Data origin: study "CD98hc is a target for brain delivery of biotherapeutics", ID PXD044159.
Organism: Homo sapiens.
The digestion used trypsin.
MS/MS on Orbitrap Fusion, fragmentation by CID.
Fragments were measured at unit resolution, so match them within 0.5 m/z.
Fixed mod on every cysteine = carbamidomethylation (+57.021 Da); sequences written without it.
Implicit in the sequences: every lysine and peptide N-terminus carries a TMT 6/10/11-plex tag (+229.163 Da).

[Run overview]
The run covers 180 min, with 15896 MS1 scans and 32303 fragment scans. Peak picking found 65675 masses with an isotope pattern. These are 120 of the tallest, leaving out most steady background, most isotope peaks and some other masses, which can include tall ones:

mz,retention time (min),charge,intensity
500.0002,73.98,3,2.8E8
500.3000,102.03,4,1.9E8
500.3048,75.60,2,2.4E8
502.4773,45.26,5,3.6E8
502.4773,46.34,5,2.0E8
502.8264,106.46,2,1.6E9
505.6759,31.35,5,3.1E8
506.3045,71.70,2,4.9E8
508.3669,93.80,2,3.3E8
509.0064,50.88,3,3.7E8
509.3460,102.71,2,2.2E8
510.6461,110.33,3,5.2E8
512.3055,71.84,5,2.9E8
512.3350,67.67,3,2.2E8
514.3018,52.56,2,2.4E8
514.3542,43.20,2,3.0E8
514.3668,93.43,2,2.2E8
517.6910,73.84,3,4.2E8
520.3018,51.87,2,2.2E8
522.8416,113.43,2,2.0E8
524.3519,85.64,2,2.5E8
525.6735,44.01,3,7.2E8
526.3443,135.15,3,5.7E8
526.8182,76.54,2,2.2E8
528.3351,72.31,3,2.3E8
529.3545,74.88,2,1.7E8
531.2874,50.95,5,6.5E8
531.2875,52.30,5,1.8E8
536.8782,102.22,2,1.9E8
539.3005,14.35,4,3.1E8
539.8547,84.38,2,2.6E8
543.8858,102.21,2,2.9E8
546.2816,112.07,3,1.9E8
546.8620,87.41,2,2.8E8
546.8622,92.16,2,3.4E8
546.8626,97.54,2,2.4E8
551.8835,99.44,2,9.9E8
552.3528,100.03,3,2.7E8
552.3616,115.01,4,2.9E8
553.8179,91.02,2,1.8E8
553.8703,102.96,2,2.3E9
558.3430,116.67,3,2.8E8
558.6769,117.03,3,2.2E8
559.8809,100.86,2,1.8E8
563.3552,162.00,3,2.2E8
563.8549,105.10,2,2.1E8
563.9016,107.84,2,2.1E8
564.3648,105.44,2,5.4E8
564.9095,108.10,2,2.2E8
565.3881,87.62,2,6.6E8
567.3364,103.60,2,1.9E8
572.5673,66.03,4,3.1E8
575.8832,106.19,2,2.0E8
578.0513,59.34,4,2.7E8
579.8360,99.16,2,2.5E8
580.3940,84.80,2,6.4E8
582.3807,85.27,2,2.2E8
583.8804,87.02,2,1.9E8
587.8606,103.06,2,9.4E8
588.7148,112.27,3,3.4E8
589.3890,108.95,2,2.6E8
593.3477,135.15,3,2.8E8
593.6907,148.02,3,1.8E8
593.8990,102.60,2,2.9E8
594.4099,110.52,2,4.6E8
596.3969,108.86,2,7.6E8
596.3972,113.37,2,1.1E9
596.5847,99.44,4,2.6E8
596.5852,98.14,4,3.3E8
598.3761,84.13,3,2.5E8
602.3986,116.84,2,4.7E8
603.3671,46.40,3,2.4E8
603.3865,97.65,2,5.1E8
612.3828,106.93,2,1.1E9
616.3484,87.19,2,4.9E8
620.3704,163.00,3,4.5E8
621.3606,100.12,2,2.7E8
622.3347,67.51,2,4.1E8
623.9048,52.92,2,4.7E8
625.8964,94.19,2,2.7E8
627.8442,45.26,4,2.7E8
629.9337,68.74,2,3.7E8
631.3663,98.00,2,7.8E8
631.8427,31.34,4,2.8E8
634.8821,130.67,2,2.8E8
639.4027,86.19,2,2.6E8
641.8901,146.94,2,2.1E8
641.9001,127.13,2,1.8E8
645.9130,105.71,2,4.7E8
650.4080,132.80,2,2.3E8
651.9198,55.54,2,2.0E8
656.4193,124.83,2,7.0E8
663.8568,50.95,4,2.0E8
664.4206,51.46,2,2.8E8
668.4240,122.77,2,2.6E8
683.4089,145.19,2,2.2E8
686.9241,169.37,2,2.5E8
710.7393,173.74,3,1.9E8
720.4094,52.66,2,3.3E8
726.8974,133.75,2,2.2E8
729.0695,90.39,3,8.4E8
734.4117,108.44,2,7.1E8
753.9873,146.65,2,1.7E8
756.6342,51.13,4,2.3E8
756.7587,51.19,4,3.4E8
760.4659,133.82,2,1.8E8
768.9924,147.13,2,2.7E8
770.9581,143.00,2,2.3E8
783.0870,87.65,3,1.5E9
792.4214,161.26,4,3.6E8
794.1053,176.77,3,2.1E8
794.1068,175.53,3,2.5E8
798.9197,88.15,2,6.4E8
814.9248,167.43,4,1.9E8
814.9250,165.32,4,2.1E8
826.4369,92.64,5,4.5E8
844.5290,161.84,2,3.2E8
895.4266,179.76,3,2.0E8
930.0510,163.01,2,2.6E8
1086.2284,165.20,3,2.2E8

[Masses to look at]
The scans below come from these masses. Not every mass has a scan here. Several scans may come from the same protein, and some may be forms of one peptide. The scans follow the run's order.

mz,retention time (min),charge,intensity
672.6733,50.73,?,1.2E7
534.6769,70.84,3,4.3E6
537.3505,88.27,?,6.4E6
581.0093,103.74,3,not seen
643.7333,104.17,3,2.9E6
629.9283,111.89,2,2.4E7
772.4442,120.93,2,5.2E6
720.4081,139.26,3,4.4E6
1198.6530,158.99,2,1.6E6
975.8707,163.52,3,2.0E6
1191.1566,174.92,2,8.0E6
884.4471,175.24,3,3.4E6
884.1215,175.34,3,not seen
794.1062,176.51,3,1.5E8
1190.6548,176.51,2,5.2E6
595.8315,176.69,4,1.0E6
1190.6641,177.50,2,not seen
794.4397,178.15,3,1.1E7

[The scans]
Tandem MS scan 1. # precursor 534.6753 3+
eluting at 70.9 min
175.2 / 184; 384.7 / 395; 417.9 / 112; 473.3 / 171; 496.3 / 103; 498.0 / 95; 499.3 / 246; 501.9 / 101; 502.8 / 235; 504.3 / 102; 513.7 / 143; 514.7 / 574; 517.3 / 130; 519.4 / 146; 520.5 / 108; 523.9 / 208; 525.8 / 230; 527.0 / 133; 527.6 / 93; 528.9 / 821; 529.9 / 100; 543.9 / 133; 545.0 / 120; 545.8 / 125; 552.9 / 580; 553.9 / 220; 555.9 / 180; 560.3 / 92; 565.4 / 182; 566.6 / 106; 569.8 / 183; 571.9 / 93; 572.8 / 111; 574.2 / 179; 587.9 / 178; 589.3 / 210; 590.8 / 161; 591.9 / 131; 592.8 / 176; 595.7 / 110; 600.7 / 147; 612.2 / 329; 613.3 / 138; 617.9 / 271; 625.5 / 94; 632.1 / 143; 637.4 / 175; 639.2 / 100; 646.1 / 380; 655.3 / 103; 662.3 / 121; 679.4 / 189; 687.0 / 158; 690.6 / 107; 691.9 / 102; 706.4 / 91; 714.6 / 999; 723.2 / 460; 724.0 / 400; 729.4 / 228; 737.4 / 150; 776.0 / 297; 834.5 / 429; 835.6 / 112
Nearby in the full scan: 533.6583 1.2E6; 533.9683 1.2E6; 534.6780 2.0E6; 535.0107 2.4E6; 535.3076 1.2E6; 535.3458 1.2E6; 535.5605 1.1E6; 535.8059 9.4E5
Interpreted peaks: 175.2 is y1 +R, 737.4 is y6, 834.5 is y7 +P, 417.9 is y7^2, 587.9 is y10^2 +AIR, 499.3 is b3 +VVA, 612.2 is b4 +I, 384.7 is b5^2 +R, 589.3 is b9^2, 646.1 is b10^2 +I, 714.6 is b11^2 +H, 528.9 is prec-H2O^3, 613.3 is b4 13C, 835.6 is y7 13C
Sequence: VVAIRPAIQIHR
Chance of being right: 99%
Source protein: Chondroitin sulfate proteoglycan 4 (CSPG4, Q6UVK1)

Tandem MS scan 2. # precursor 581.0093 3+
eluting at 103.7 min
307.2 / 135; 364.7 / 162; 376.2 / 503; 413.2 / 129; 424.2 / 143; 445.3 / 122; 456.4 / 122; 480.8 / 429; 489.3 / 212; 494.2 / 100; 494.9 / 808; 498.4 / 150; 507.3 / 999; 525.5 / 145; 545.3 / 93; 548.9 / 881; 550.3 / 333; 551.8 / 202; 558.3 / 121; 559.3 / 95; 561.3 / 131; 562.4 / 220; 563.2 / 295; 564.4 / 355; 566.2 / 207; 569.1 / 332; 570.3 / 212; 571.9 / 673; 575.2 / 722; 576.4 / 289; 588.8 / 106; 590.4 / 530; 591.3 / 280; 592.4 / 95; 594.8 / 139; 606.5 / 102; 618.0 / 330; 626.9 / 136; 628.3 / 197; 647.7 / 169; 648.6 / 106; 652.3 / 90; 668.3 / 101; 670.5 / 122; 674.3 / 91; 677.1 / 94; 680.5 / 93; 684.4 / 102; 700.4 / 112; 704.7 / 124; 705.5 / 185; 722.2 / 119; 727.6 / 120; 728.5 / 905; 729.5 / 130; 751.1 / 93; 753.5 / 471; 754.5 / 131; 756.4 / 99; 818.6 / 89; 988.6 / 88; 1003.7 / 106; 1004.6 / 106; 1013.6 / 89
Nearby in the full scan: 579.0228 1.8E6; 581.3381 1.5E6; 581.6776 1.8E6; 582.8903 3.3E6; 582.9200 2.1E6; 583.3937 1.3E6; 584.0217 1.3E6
Interpreted peaks: 376.2 is y1 +K, 489.3 is y2 +I, 590.4 is y3 +T, 753.5 is y4 +Y, 1013.6 is y6 +PY, 507.3 is y6^2, 728.5 is b4, 413.2 is b5^2 +P, 988.6 is b6 +Y, 494.9 is b6^2, 626.9 is b8^2 +YT, 618.0 is b8-H2O^2, 575.2 is prec-H2O^3, 729.5 is b4 13C, 754.5 is y4 13C
Sequence: ITFHPYYTIK
Chance of being right: 99%
Source protein: Cytochrome b (MT-CYB, P00156)

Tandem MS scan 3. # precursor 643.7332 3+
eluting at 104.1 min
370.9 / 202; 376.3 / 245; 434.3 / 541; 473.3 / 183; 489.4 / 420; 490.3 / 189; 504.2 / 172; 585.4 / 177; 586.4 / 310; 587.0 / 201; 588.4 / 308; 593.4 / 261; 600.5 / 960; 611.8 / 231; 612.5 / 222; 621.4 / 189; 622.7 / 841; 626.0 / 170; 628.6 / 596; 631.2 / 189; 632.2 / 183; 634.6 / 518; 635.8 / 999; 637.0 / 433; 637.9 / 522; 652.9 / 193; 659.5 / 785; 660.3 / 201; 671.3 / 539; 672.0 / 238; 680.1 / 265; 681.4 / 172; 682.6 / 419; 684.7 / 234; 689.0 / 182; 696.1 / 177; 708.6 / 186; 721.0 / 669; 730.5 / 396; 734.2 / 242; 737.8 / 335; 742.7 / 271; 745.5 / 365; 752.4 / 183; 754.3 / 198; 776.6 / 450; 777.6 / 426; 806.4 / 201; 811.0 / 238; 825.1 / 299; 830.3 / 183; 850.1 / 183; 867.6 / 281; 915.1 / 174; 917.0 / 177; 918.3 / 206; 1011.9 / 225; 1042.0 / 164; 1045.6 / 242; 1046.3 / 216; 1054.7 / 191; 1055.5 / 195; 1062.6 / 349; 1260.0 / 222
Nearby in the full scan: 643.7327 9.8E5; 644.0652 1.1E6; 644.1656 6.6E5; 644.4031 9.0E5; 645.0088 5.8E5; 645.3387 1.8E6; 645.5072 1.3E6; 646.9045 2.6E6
Interpreted peaks: 376.3 is y1 +K, 489.4 is y2 +L, 588.4 is y3 +V, 659.5 is y4 +A, 730.5 is y5 +A, 867.6 is y6 +H, 434.3 is y6^2, 593.4 is b3 +HLL, 1062.6 is b7, 600.5 is b8^2 +H, 635.8 is b9^2 +A, 671.3 is b10^2 +A, 721.0 is b11^2 +V, 637.9 is prec-H2O^3, 490.3 is y2 13C, 660.3 is y4 13C
Sequence: HLLPCVIHAAVLK
Chance of being right: 99%
Source protein: Rab3 GTPase-activating protein catalytic subunit (RAB3GAP1, Q15042)

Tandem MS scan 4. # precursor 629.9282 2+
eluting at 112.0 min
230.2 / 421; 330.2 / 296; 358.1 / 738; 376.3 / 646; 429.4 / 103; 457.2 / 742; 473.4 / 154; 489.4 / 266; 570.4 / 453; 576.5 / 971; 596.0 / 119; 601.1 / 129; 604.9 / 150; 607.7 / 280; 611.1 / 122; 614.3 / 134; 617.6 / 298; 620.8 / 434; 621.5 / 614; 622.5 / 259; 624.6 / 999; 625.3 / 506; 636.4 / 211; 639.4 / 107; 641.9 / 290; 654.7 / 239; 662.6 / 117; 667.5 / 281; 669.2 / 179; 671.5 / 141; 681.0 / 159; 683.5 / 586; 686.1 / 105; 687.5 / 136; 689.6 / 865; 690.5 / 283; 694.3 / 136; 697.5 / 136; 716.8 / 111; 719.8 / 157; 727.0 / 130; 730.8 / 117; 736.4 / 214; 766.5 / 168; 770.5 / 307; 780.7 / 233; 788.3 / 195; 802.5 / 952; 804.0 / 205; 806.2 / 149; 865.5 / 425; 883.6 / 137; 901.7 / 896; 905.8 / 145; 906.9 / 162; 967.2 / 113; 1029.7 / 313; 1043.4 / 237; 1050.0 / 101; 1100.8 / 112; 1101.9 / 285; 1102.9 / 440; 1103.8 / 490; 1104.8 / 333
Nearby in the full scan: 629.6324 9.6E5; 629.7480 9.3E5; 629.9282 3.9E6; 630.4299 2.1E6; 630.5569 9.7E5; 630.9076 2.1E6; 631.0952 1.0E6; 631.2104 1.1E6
Interpreted peaks: 376.3 is y1 +K, 489.4 is y2 +L, 576.5 is y3 +S, 689.6 is y4 +L, 802.5 is y5 +L, 901.7 is y6 +V, 358.1 is b1 +Q, 457.2 is b2 +V, 570.4 is b3 +L, 683.5 is b4 +L, 770.5 is b5 +S, 883.6 is b6 +L, 671.5 is y4-H2O, 330.2 is a1, 620.8 is prec-H2O^2, 690.5 is y4 13C
Sequence: QVLLSLK
Chance of being right: 99%
Source protein: Chondroitin sulfate proteoglycan 4 (CSPG4, Q6UVK1)

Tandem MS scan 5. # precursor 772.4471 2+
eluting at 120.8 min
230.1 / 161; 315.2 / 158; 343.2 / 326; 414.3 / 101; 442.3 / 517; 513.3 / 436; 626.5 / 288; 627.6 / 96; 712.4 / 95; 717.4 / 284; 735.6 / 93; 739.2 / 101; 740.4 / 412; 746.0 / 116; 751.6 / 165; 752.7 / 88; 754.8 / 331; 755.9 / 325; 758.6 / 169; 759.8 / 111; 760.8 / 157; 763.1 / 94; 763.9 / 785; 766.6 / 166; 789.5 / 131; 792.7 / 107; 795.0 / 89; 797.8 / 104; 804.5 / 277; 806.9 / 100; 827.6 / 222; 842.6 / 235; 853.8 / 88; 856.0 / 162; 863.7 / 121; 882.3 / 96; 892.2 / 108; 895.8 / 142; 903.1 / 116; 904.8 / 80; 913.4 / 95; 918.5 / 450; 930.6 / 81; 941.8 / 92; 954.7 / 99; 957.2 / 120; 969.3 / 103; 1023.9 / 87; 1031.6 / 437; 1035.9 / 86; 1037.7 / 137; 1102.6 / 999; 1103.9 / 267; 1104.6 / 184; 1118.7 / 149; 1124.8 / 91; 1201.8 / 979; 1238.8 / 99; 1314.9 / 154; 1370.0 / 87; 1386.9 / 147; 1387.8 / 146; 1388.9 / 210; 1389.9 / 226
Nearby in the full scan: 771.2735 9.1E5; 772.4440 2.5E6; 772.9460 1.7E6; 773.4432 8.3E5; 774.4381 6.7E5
Interpreted peaks: 717.4 is y7, 804.5 is y8 +S, 918.5 is y9 +N, 1031.6 is y10 +L, 1102.6 is y11 +A, 1201.8 is y12 +V, 343.2 is b1 +L, 442.3 is b2 +V, 513.3 is b3 +A, 626.5 is b4 +L, 740.4 is b5 +N, 827.6 is b6 +S, 1037.7 is b8 +PL, 1124.8 is b9 +S, 1238.8 is b11 +GG, 315.2 is a1, 414.3 is a2, 763.9 is prec-H2O^2, 627.6 is b4 13C
Sequence: LVALNSPLSGGMR
Chance of being right: 99%
Source protein: Collagen alpha-1(XVIII) chain (COL18A1, P39060)

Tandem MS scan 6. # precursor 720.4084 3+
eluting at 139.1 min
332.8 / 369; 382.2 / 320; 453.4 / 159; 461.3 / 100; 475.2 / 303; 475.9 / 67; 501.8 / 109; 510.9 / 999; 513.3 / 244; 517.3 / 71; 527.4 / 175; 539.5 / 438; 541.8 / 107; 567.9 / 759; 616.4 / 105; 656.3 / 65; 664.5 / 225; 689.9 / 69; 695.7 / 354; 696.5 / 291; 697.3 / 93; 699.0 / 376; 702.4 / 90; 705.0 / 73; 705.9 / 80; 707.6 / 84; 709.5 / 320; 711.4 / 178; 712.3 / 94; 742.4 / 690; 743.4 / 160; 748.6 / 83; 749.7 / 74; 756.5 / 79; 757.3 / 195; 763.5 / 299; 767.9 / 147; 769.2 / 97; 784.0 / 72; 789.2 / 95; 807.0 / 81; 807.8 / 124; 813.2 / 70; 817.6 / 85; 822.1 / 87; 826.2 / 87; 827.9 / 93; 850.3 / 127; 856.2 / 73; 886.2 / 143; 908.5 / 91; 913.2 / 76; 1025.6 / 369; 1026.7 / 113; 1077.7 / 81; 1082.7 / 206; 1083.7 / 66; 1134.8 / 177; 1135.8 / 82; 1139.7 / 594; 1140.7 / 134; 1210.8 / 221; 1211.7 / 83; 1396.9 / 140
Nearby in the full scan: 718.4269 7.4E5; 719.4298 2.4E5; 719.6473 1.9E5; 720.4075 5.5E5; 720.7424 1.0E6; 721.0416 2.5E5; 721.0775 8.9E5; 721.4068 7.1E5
Interpreted peaks: 517.3 is y5, 742.4 is y7 +PQ, 1025.6 is y9 +PW, 513.3 is y9^2, 1082.7 is y10 +G, 541.8 is y10^2, 1139.7 is y11 +G, 1210.8 is y12 +A, 699.0 is y13^2 +W, 748.6 is y14^2 +V, 527.4 is b3 +ALL, 664.5 is b4 +H, 332.8 is b4^2, 763.5 is b5 +V, 382.2 is b5^2, 475.2 is b6^2 +W, 510.9 is b7^2 +A, 1077.7 is b8 +G, 539.5 is b8^2, 1134.8 is b9 +G, 567.9 is b9^2, 616.4 is b10^2 +P, 709.5 is b11^2 +W, 822.1 is b13^2 +PQ, 886.2 is b15^2 +GA, 689.9 is y13-H2O^2, 813.2 is b13-H2O^2, 743.4 is y7 13C, 1026.7 is y9 13C, 1083.7 is y10 13C, 1135.8 is b9 13C, 1140.7 is y11 13C, 1211.7 is y12 13C
Sequence: ALLHVWAGGPWPQGATLR
Chance of being right: 99%
Source protein: Chondroitin sulfate proteoglycan 4 (CSPG4, Q6UVK1)

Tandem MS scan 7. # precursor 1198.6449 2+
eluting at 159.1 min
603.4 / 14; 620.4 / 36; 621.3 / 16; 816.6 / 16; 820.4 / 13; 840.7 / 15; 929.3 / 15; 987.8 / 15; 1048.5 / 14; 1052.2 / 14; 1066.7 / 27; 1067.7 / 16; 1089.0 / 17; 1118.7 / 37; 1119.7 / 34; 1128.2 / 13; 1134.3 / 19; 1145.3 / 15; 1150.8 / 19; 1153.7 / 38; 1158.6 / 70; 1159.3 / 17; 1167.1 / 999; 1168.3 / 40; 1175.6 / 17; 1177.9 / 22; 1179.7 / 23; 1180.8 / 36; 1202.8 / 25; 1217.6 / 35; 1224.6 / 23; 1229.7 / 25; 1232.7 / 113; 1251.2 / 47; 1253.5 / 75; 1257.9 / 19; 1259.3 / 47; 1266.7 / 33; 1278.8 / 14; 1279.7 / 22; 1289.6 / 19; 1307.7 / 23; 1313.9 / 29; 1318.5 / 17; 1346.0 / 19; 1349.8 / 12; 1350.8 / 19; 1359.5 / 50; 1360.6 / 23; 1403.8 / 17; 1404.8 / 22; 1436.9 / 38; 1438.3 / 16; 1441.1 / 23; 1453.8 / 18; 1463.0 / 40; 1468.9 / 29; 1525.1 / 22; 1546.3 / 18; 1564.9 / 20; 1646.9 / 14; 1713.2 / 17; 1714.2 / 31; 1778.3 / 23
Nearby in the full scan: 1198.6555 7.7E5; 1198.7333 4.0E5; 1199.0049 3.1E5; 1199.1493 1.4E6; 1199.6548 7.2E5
Interpreted peaks: 820.4 is y8, 1118.7 is y11 +ALN, 1217.6 is y12 +V, 620.4 is b3 +DFQ, 1066.7 is b7, 1179.7 is b8 +L, 1463.0 is b11 +VAL, 1313.9 is y13-NH3, 621.3 is b3 13C, 1067.7 is b7 13C
Sequence: DFQPVLHLVALNSPLSGGM(+15.99)R
Chance of being right: 90%
Source protein: Collagen alpha-1(XVIII) chain (COL18A1, P39060)

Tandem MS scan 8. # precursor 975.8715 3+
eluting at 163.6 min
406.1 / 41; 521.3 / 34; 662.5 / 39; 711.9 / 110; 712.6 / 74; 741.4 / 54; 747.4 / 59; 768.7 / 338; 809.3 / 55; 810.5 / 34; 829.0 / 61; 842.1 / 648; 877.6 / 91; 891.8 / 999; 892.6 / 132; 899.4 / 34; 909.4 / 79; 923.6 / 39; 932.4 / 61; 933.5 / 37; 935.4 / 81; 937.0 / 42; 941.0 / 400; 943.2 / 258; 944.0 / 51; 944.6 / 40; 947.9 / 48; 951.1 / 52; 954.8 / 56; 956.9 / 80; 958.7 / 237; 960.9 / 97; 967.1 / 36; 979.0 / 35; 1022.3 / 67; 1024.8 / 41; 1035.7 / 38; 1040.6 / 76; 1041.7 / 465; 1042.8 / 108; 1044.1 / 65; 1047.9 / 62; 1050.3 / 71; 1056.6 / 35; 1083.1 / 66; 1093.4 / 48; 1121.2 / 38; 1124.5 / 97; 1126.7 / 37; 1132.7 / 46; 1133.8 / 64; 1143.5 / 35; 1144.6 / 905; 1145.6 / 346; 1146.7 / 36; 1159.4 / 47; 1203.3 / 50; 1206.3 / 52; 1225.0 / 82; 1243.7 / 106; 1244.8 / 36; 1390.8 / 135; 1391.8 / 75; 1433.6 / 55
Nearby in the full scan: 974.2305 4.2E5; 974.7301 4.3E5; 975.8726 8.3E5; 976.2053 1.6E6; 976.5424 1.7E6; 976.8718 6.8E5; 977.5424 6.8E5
Interpreted peaks: 747.4 is y7, 932.4 is y9 +AN, 1144.6 is y11 +PD, 1243.7 is y12 +V, 1390.8 is y13 +F, 943.2 is y18^2, 1041.7 is b7, 662.5 is b10^2 +PGQ, 711.9 is b11^2 +V, 768.7 is b12^2 +L, 842.1 is b13^2 +F, 891.8 is b14^2 +V, 1133.8 is b19^2, 933.5 is y9 13C, 1042.8 is b7 13C, 1145.6 is y11 13C, 1244.8 is y12 13C, 1391.8 is y13 13C
Sequence: LFTHTIVPGQVLFVPDANSPSSTLR
Chance of being right: 90%
Source protein: Nuclear receptor coactivator 7 (NCOA7, Q8NI08)

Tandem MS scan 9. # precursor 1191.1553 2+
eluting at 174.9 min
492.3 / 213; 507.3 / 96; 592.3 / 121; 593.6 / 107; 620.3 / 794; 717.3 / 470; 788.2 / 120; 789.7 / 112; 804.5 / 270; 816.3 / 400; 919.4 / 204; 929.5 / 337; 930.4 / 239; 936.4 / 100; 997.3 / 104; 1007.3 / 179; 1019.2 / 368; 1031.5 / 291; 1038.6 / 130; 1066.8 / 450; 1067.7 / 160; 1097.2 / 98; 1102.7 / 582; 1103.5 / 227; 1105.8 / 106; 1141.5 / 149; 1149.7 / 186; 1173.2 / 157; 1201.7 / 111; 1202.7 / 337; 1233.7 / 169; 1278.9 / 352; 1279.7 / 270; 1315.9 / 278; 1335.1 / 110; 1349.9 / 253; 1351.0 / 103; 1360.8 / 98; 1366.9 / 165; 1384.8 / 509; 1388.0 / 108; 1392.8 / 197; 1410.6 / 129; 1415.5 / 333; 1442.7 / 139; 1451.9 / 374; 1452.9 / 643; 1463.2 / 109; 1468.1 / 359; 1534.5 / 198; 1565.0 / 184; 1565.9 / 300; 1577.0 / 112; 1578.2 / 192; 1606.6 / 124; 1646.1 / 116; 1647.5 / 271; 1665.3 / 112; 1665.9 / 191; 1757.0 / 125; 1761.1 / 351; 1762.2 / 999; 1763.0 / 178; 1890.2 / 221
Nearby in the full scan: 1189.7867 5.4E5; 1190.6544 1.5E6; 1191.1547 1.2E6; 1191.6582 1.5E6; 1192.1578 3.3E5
Interpreted peaks: 507.3 is y5, 804.5 is y8 +SPL, 1031.5 is y10 +LN, 1102.7 is y11 +A, 1201.7 is y12 +V, 1451.9 is y14 +HL, 1565.0 is y15 +L, 1761.1 is y17 +PV, 492.3 is b2 +DF, 816.3 is b5 +QPV, 929.5 is b6 +L, 1066.8 is b7 +H, 1278.9 is b9 +LV, 1349.9 is b10 +A, 1463.2 is b11 +L, 1577.0 is b12 +N, 592.3 is a3, 1038.6 is a7, 620.3 is y6 or b3, 717.3 is y7 or b4, 1646.1 is b13-H2O or y16-H2O, 930.4 is b6 13C, 1067.7 is b7 13C, 1103.5 is y11 13C, 1279.7 is b9 13C, 1351.0 is b10 13C
Sequence: DFQPVLHLVALNSPLSGGMR selected as M+1
Chance of being right: 45%
Runners-up: DFQPVLHLVALN(+0.98)SPLSGGMR (prob. 35%)
Either deamidation, or the instrument picked a heavier isotope.
Source protein: Collagen alpha-1(XVIII) chain (COL18A1, P39060)

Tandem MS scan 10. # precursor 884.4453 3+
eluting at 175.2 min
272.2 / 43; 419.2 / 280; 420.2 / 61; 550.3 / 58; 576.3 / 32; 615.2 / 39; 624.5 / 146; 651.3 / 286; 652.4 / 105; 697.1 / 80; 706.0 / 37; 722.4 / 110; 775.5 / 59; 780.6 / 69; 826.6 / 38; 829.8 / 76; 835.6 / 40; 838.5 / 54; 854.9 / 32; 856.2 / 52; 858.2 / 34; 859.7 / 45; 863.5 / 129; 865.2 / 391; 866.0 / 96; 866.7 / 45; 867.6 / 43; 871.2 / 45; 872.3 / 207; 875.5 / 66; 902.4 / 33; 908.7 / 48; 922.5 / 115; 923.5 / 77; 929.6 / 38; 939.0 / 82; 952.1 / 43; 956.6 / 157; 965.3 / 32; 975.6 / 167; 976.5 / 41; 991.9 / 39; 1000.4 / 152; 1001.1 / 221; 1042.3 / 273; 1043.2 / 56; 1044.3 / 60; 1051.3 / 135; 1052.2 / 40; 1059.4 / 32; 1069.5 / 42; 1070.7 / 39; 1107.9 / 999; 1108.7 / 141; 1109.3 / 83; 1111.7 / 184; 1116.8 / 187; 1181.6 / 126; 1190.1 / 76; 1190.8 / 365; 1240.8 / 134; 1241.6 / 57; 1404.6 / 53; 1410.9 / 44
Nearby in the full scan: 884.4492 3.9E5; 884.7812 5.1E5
Interpreted peaks: 272.2 is y2 +PR, 419.2 is y3 +F, 550.3 is y4 +M, 651.3 is y5 +T, 722.4 is y6 +A, 835.6 is y7 +L, 922.5 is y8 +S, 1069.5 is y9 +F, 1404.6 is y12 +YGN(+0.98), 939.0 is y17^2, 576.3 is b3 +QFA, 775.5 is b5 +AQ, 975.6 is b7 +TV, 624.5 is b10^2 +GNT, 1410.9 is b11 +Y, 706.0 is b11^2, 865.2 is b14^2 +GN(+0.98)F, 1001.1 is b17^2 +SLA, 1051.3 is b18^2 +T, 1190.8 is b20^2 +MF, 697.1 is b11-H2O^2, 956.6 is b16-H2O^2, 1107.9 is b19-H2O^2, 1181.6 is b20-H2O^2, 420.2 is y3 13C, 652.4 is y5 13C, 923.5 is y8 13C, 976.5 is b7 13C
Sequence: QFAAQTVGNTYGN(+0.98)FSLATMFPR
Chance of being right: 60%
Runners-up: QFAAQTVGNTYGNFSLATMFPR selected as M+1 (prob. 35%)
Either deamidation, or the instrument picked a heavier isotope.
Source protein: UBX domain-containing protein 4 (UBXN4, Q92575)

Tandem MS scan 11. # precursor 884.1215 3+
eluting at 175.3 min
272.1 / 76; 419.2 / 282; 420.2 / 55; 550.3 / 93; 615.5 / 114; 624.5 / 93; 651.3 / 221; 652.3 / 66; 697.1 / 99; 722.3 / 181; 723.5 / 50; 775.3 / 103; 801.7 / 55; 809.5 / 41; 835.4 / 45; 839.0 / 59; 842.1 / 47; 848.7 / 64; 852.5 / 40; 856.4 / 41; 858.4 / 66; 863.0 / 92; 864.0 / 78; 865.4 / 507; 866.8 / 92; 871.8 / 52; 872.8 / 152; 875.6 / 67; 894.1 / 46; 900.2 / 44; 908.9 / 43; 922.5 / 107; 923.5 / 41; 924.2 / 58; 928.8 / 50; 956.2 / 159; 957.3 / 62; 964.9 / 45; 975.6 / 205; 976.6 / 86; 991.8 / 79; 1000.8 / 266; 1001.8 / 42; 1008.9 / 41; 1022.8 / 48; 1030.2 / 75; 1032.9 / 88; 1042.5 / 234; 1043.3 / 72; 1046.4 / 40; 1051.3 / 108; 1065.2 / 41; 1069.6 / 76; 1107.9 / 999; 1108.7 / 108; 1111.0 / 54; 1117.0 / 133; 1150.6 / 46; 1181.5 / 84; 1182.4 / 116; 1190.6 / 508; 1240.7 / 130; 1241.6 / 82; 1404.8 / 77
Interpreted peaks: 272.1 is y2 +PR, 419.2 is y3 +F, 550.3 is y4 +M, 651.3 is y5 +T, 722.3 is y6 +A, 835.4 is y7 +L, 922.5 is y8 +S, 1069.6 is y9 +F, 1240.7 is y11 +GN, 975.6 is b7, 624.5 is b10^2 +GNT, 865.4 is b14^2, 1000.8 is b17^2 +SLA, 1051.3 is b18^2 +T, 1117.0 is b19^2 +M, 697.1 is b11-H2O^2, 956.2 is b16-H2O^2, 1107.9 is b19-H2O^2, 420.2 is y3 13C, 652.3 is y5 13C, 723.5 is y6 13C, 923.5 is y8 13C, 976.6 is b7 13C, 1241.6 is y11 13C
Sequence: QFAAQTVGNTYGNFSLATMFPR
Chance of being right: 90%
Source protein: UBX domain-containing protein 4 (UBXN4, Q92575)

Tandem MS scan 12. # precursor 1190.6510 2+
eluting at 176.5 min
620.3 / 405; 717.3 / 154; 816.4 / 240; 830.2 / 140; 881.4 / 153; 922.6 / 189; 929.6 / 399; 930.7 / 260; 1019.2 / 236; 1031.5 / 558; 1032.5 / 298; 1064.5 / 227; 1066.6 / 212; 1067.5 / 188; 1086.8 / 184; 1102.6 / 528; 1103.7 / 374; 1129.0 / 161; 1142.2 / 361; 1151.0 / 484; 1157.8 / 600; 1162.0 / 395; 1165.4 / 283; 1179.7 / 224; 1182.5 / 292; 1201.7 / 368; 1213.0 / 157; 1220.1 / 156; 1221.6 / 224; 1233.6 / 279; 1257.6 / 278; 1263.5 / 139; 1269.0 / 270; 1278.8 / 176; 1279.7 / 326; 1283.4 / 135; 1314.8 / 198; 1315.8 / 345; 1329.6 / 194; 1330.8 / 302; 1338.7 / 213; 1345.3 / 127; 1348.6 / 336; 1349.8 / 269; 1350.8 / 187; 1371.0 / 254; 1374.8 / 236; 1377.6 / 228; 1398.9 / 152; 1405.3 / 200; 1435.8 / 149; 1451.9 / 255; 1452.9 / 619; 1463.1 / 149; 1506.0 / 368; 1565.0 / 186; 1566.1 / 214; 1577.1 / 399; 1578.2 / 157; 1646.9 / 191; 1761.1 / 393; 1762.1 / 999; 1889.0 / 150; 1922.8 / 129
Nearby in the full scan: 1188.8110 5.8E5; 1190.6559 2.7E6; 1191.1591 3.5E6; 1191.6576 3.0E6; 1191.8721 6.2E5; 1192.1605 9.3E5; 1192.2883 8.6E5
Compared with scan 7, the neutral mass is about 15.99 Da lighter. The peaks in common include that scan's b7, b8 and b11. Shifted by that mass: that scan's y11 to 1102.6, y12 to 1201.7.
Interpreted peaks: 1031.5 is y10, 1102.6 is y11 +A, 1201.7 is y12 +V, 1314.8 is y13 +L, 1451.9 is y14 +H, 1565.0 is y15 +L, 1761.1 is y17 +PV, 1889.0 is y18 +Q, 816.4 is b5, 929.6 is b6 +L, 1066.6 is b7 +H, 1179.7 is b8 +L, 1278.8 is b9 +V, 1463.1 is b11 +AL, 1577.1 is b12 +N, 620.3 is y6 or b3, 717.3 is y7 or b4, 881.4 is y17^2 or b14^2, 1646.9 is b13-NH3 or y16-NH3, 930.7 is b6 13C, 1032.5 is y10 13C, 1103.7 is y11 13C, 1566.1 is y15 13C, 1578.2 is b12 13C
Sequence: DFQPVLHLVALNSPLSGGMR
Chance of being right: 99%
Source protein: Collagen alpha-1(XVIII) chain (COL18A1, P39060)

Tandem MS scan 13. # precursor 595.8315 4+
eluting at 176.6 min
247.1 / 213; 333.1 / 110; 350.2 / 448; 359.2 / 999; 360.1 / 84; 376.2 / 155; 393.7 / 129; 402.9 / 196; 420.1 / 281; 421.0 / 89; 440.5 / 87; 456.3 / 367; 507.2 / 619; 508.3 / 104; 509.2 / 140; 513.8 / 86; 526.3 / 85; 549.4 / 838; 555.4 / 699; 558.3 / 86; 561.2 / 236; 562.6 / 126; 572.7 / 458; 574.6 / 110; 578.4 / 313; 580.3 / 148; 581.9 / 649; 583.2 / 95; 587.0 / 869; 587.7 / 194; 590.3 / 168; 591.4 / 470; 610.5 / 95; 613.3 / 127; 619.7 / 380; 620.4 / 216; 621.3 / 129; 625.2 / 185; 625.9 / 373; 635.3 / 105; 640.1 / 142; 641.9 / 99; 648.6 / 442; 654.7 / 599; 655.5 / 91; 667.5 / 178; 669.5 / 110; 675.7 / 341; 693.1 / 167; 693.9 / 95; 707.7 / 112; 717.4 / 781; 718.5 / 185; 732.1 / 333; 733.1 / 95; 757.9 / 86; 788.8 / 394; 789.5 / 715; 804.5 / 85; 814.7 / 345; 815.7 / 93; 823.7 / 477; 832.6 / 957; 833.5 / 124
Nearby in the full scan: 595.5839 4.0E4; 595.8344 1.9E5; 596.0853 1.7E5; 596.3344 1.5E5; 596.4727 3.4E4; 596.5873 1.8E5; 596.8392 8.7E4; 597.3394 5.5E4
Interpreted peaks: 420.1 is y4, 507.2 is y5 +S, 804.5 is y8 +SPL, 590.3 is b8^2, 640.1 is b9^2 +V, 675.7 is b10^2 +A, 732.1 is b11^2 +L, 788.8 is b12^2 +N, 620.4 is y6 or b3, 717.4 is y7 or b4, 832.6 is y16^2 or b13^2, 591.4 is prec-H2O^4, 421.0 is y4 13C, 508.3 is y5 13C
Sequence: DFQPVLHLVALNSPLSGGMR
Chance of being right: 99%
Source protein: Collagen alpha-1(XVIII) chain (COL18A1, P39060)

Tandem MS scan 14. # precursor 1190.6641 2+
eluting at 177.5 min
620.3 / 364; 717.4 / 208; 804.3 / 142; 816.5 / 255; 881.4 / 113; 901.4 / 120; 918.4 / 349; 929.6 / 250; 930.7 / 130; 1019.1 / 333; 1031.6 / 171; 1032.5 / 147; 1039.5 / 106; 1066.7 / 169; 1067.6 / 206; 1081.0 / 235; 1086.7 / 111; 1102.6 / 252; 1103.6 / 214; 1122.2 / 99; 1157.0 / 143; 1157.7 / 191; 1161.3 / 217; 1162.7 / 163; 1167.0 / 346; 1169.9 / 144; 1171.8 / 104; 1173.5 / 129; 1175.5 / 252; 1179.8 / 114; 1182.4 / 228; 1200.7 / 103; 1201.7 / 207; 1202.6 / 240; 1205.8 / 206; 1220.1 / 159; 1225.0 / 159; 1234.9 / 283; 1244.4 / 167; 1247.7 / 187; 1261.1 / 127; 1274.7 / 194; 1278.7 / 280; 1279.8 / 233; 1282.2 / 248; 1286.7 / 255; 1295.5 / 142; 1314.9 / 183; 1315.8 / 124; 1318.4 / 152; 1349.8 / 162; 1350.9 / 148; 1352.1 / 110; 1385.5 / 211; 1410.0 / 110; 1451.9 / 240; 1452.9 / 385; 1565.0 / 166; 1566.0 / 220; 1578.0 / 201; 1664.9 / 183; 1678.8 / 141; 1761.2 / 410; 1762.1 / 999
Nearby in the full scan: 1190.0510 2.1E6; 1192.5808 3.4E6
The same precursor as scan 12. Recurring here: that scan's b8, b9, y10, y11, y12, y13, y14 and y15.
Interpreted peaks: 804.3 is y8, 918.4 is y9 +N, 1031.6 is y10 +L, 1102.6 is y11 +A, 1201.7 is y12 +V, 1314.9 is y13 +L, 1451.9 is y14 +H, 1565.0 is y15 +L, 816.5 is b5, 929.6 is b6 +L, 1066.7 is b7 +H, 1179.8 is b8 +L, 1278.7 is b9 +V, 1349.8 is b10 +A, 1162.7 is b8-NH3, 620.3 is y6 or b3, 717.4 is y7 or b4, 901.4 is y9-NH3 or a6, 1761.2 is y17 or b14, 930.7 is b6 13C, 1103.6 is y11 13C, 1279.8 is b9 13C, 1315.8 is y13 13C, 1350.9 is b10 13C
Sequence: DFQPVLHLVALNSPLSGGMR
Chance of being right: 90%
Source protein: Collagen alpha-1(XVIII) chain (COL18A1, P39060)

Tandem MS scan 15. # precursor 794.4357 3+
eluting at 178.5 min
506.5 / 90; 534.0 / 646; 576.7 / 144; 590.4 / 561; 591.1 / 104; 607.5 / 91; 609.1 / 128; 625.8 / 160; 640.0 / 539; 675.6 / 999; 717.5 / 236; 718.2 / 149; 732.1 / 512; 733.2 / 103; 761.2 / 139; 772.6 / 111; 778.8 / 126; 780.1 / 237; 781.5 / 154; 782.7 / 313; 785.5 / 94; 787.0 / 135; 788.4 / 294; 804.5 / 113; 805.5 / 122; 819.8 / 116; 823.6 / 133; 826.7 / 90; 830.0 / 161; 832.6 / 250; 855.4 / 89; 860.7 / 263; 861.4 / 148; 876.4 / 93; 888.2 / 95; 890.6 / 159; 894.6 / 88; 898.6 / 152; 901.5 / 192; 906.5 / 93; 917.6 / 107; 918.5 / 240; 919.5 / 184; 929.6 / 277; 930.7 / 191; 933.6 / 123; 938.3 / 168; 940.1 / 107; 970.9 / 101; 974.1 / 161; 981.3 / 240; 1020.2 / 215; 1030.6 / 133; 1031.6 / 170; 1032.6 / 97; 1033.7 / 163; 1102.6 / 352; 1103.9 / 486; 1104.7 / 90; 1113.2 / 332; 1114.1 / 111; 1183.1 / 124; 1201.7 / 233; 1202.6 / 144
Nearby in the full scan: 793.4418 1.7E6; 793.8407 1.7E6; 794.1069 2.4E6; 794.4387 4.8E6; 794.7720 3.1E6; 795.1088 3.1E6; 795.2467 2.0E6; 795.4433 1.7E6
Interpreted peaks: 804.5 is y8, 918.5 is y9 +N, 1031.6 is y10 +L, 1102.6 is y11 +A, 1201.7 is y12 +V, 782.7 is y15^2 +LHL, 929.6 is b6, 534.0 is b7^2 +H, 590.4 is b8^2 +L, 640.0 is b9^2 +V, 675.6 is b10^2 +A, 732.1 is b11^2 +L, 981.3 is b16^2, 1103.9 is b19^2 +GGM, 901.5 is y9-NH3, 717.5 is y7 or b4, 832.6 is y16^2 or b13^2, 930.7 is b6 13C, 1032.6 is y10 13C, 1202.6 is y12 13C
Sequence: DFQPVLHLVALNSPLSGGMR selected as M+1
Chance of being right: 80%
Runners-up: DFQ(+0.98)PVLHLVALNSPLSGGMR (prob. 5%)
Either deamidation, or the instrument picked a heavier isotope.
Source protein: Collagen alpha-1(XVIII) chain (COL18A1, P39060)

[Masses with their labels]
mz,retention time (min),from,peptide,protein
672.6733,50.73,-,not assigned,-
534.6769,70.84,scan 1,VVAIRPAIQIHR,CSPG4
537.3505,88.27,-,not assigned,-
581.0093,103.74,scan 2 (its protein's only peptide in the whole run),ITFHPYYTIK,MT-CYB (rests on one peptide)
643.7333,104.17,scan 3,HLLPCVIHAAVLK,RAB3GAP1
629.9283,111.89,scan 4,QVLLSLK,CSPG4
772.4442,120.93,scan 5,LVALNSPLSGGMR,COL18A1
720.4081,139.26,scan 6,ALLHVWAGGPWPQGATLR,CSPG4
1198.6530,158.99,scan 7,DFQPVLHLVALNSPLSGGM(+15.99)R,COL18A1
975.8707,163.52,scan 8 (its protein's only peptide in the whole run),LFTHTIVPGQVLFVPDANSPSSTLR,NCOA7 (rests on one peptide)
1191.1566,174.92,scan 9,DFQPVLHLVALNSPLSGGMR selected as M+1 (uncertain),COL18A1
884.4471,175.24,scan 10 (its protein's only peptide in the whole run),QFAAQTVGNTYGN(+0.98)FSLATMFPR (uncertain),UBXN4 (rests on one peptide)
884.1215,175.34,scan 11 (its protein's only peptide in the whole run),QFAAQTVGNTYGNFSLATMFPR,UBXN4 (rests on one peptide)
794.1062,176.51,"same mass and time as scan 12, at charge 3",DFQPVLHLVALNSPLSGGMR,COL18A1
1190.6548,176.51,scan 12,DFQPVLHLVALNSPLSGGMR,COL18A1
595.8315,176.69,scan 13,DFQPVLHLVALNSPLSGGMR,COL18A1
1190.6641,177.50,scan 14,DFQPVLHLVALNSPLSGGMR,COL18A1
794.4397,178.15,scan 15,DFQPVLHLVALNSPLSGGMR selected as M+1 (uncertain),COL18A1

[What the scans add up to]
- Scans 1, 4 and 6: 3 peptides of Chondroitin sulfate proteoglycan 4 (CSPG4, Q6UVK1). These scans cover residues 656-667, 1579-1585 and 2045-2062 of its 2322 residues.
- Scans 5, 7, 9, 12, 13, 14 and 15: 2 peptides of Collagen alpha-1(XVIII) chain (COL18A1, P39060). These scans cover residues 1576-1595 of its 1754 residues.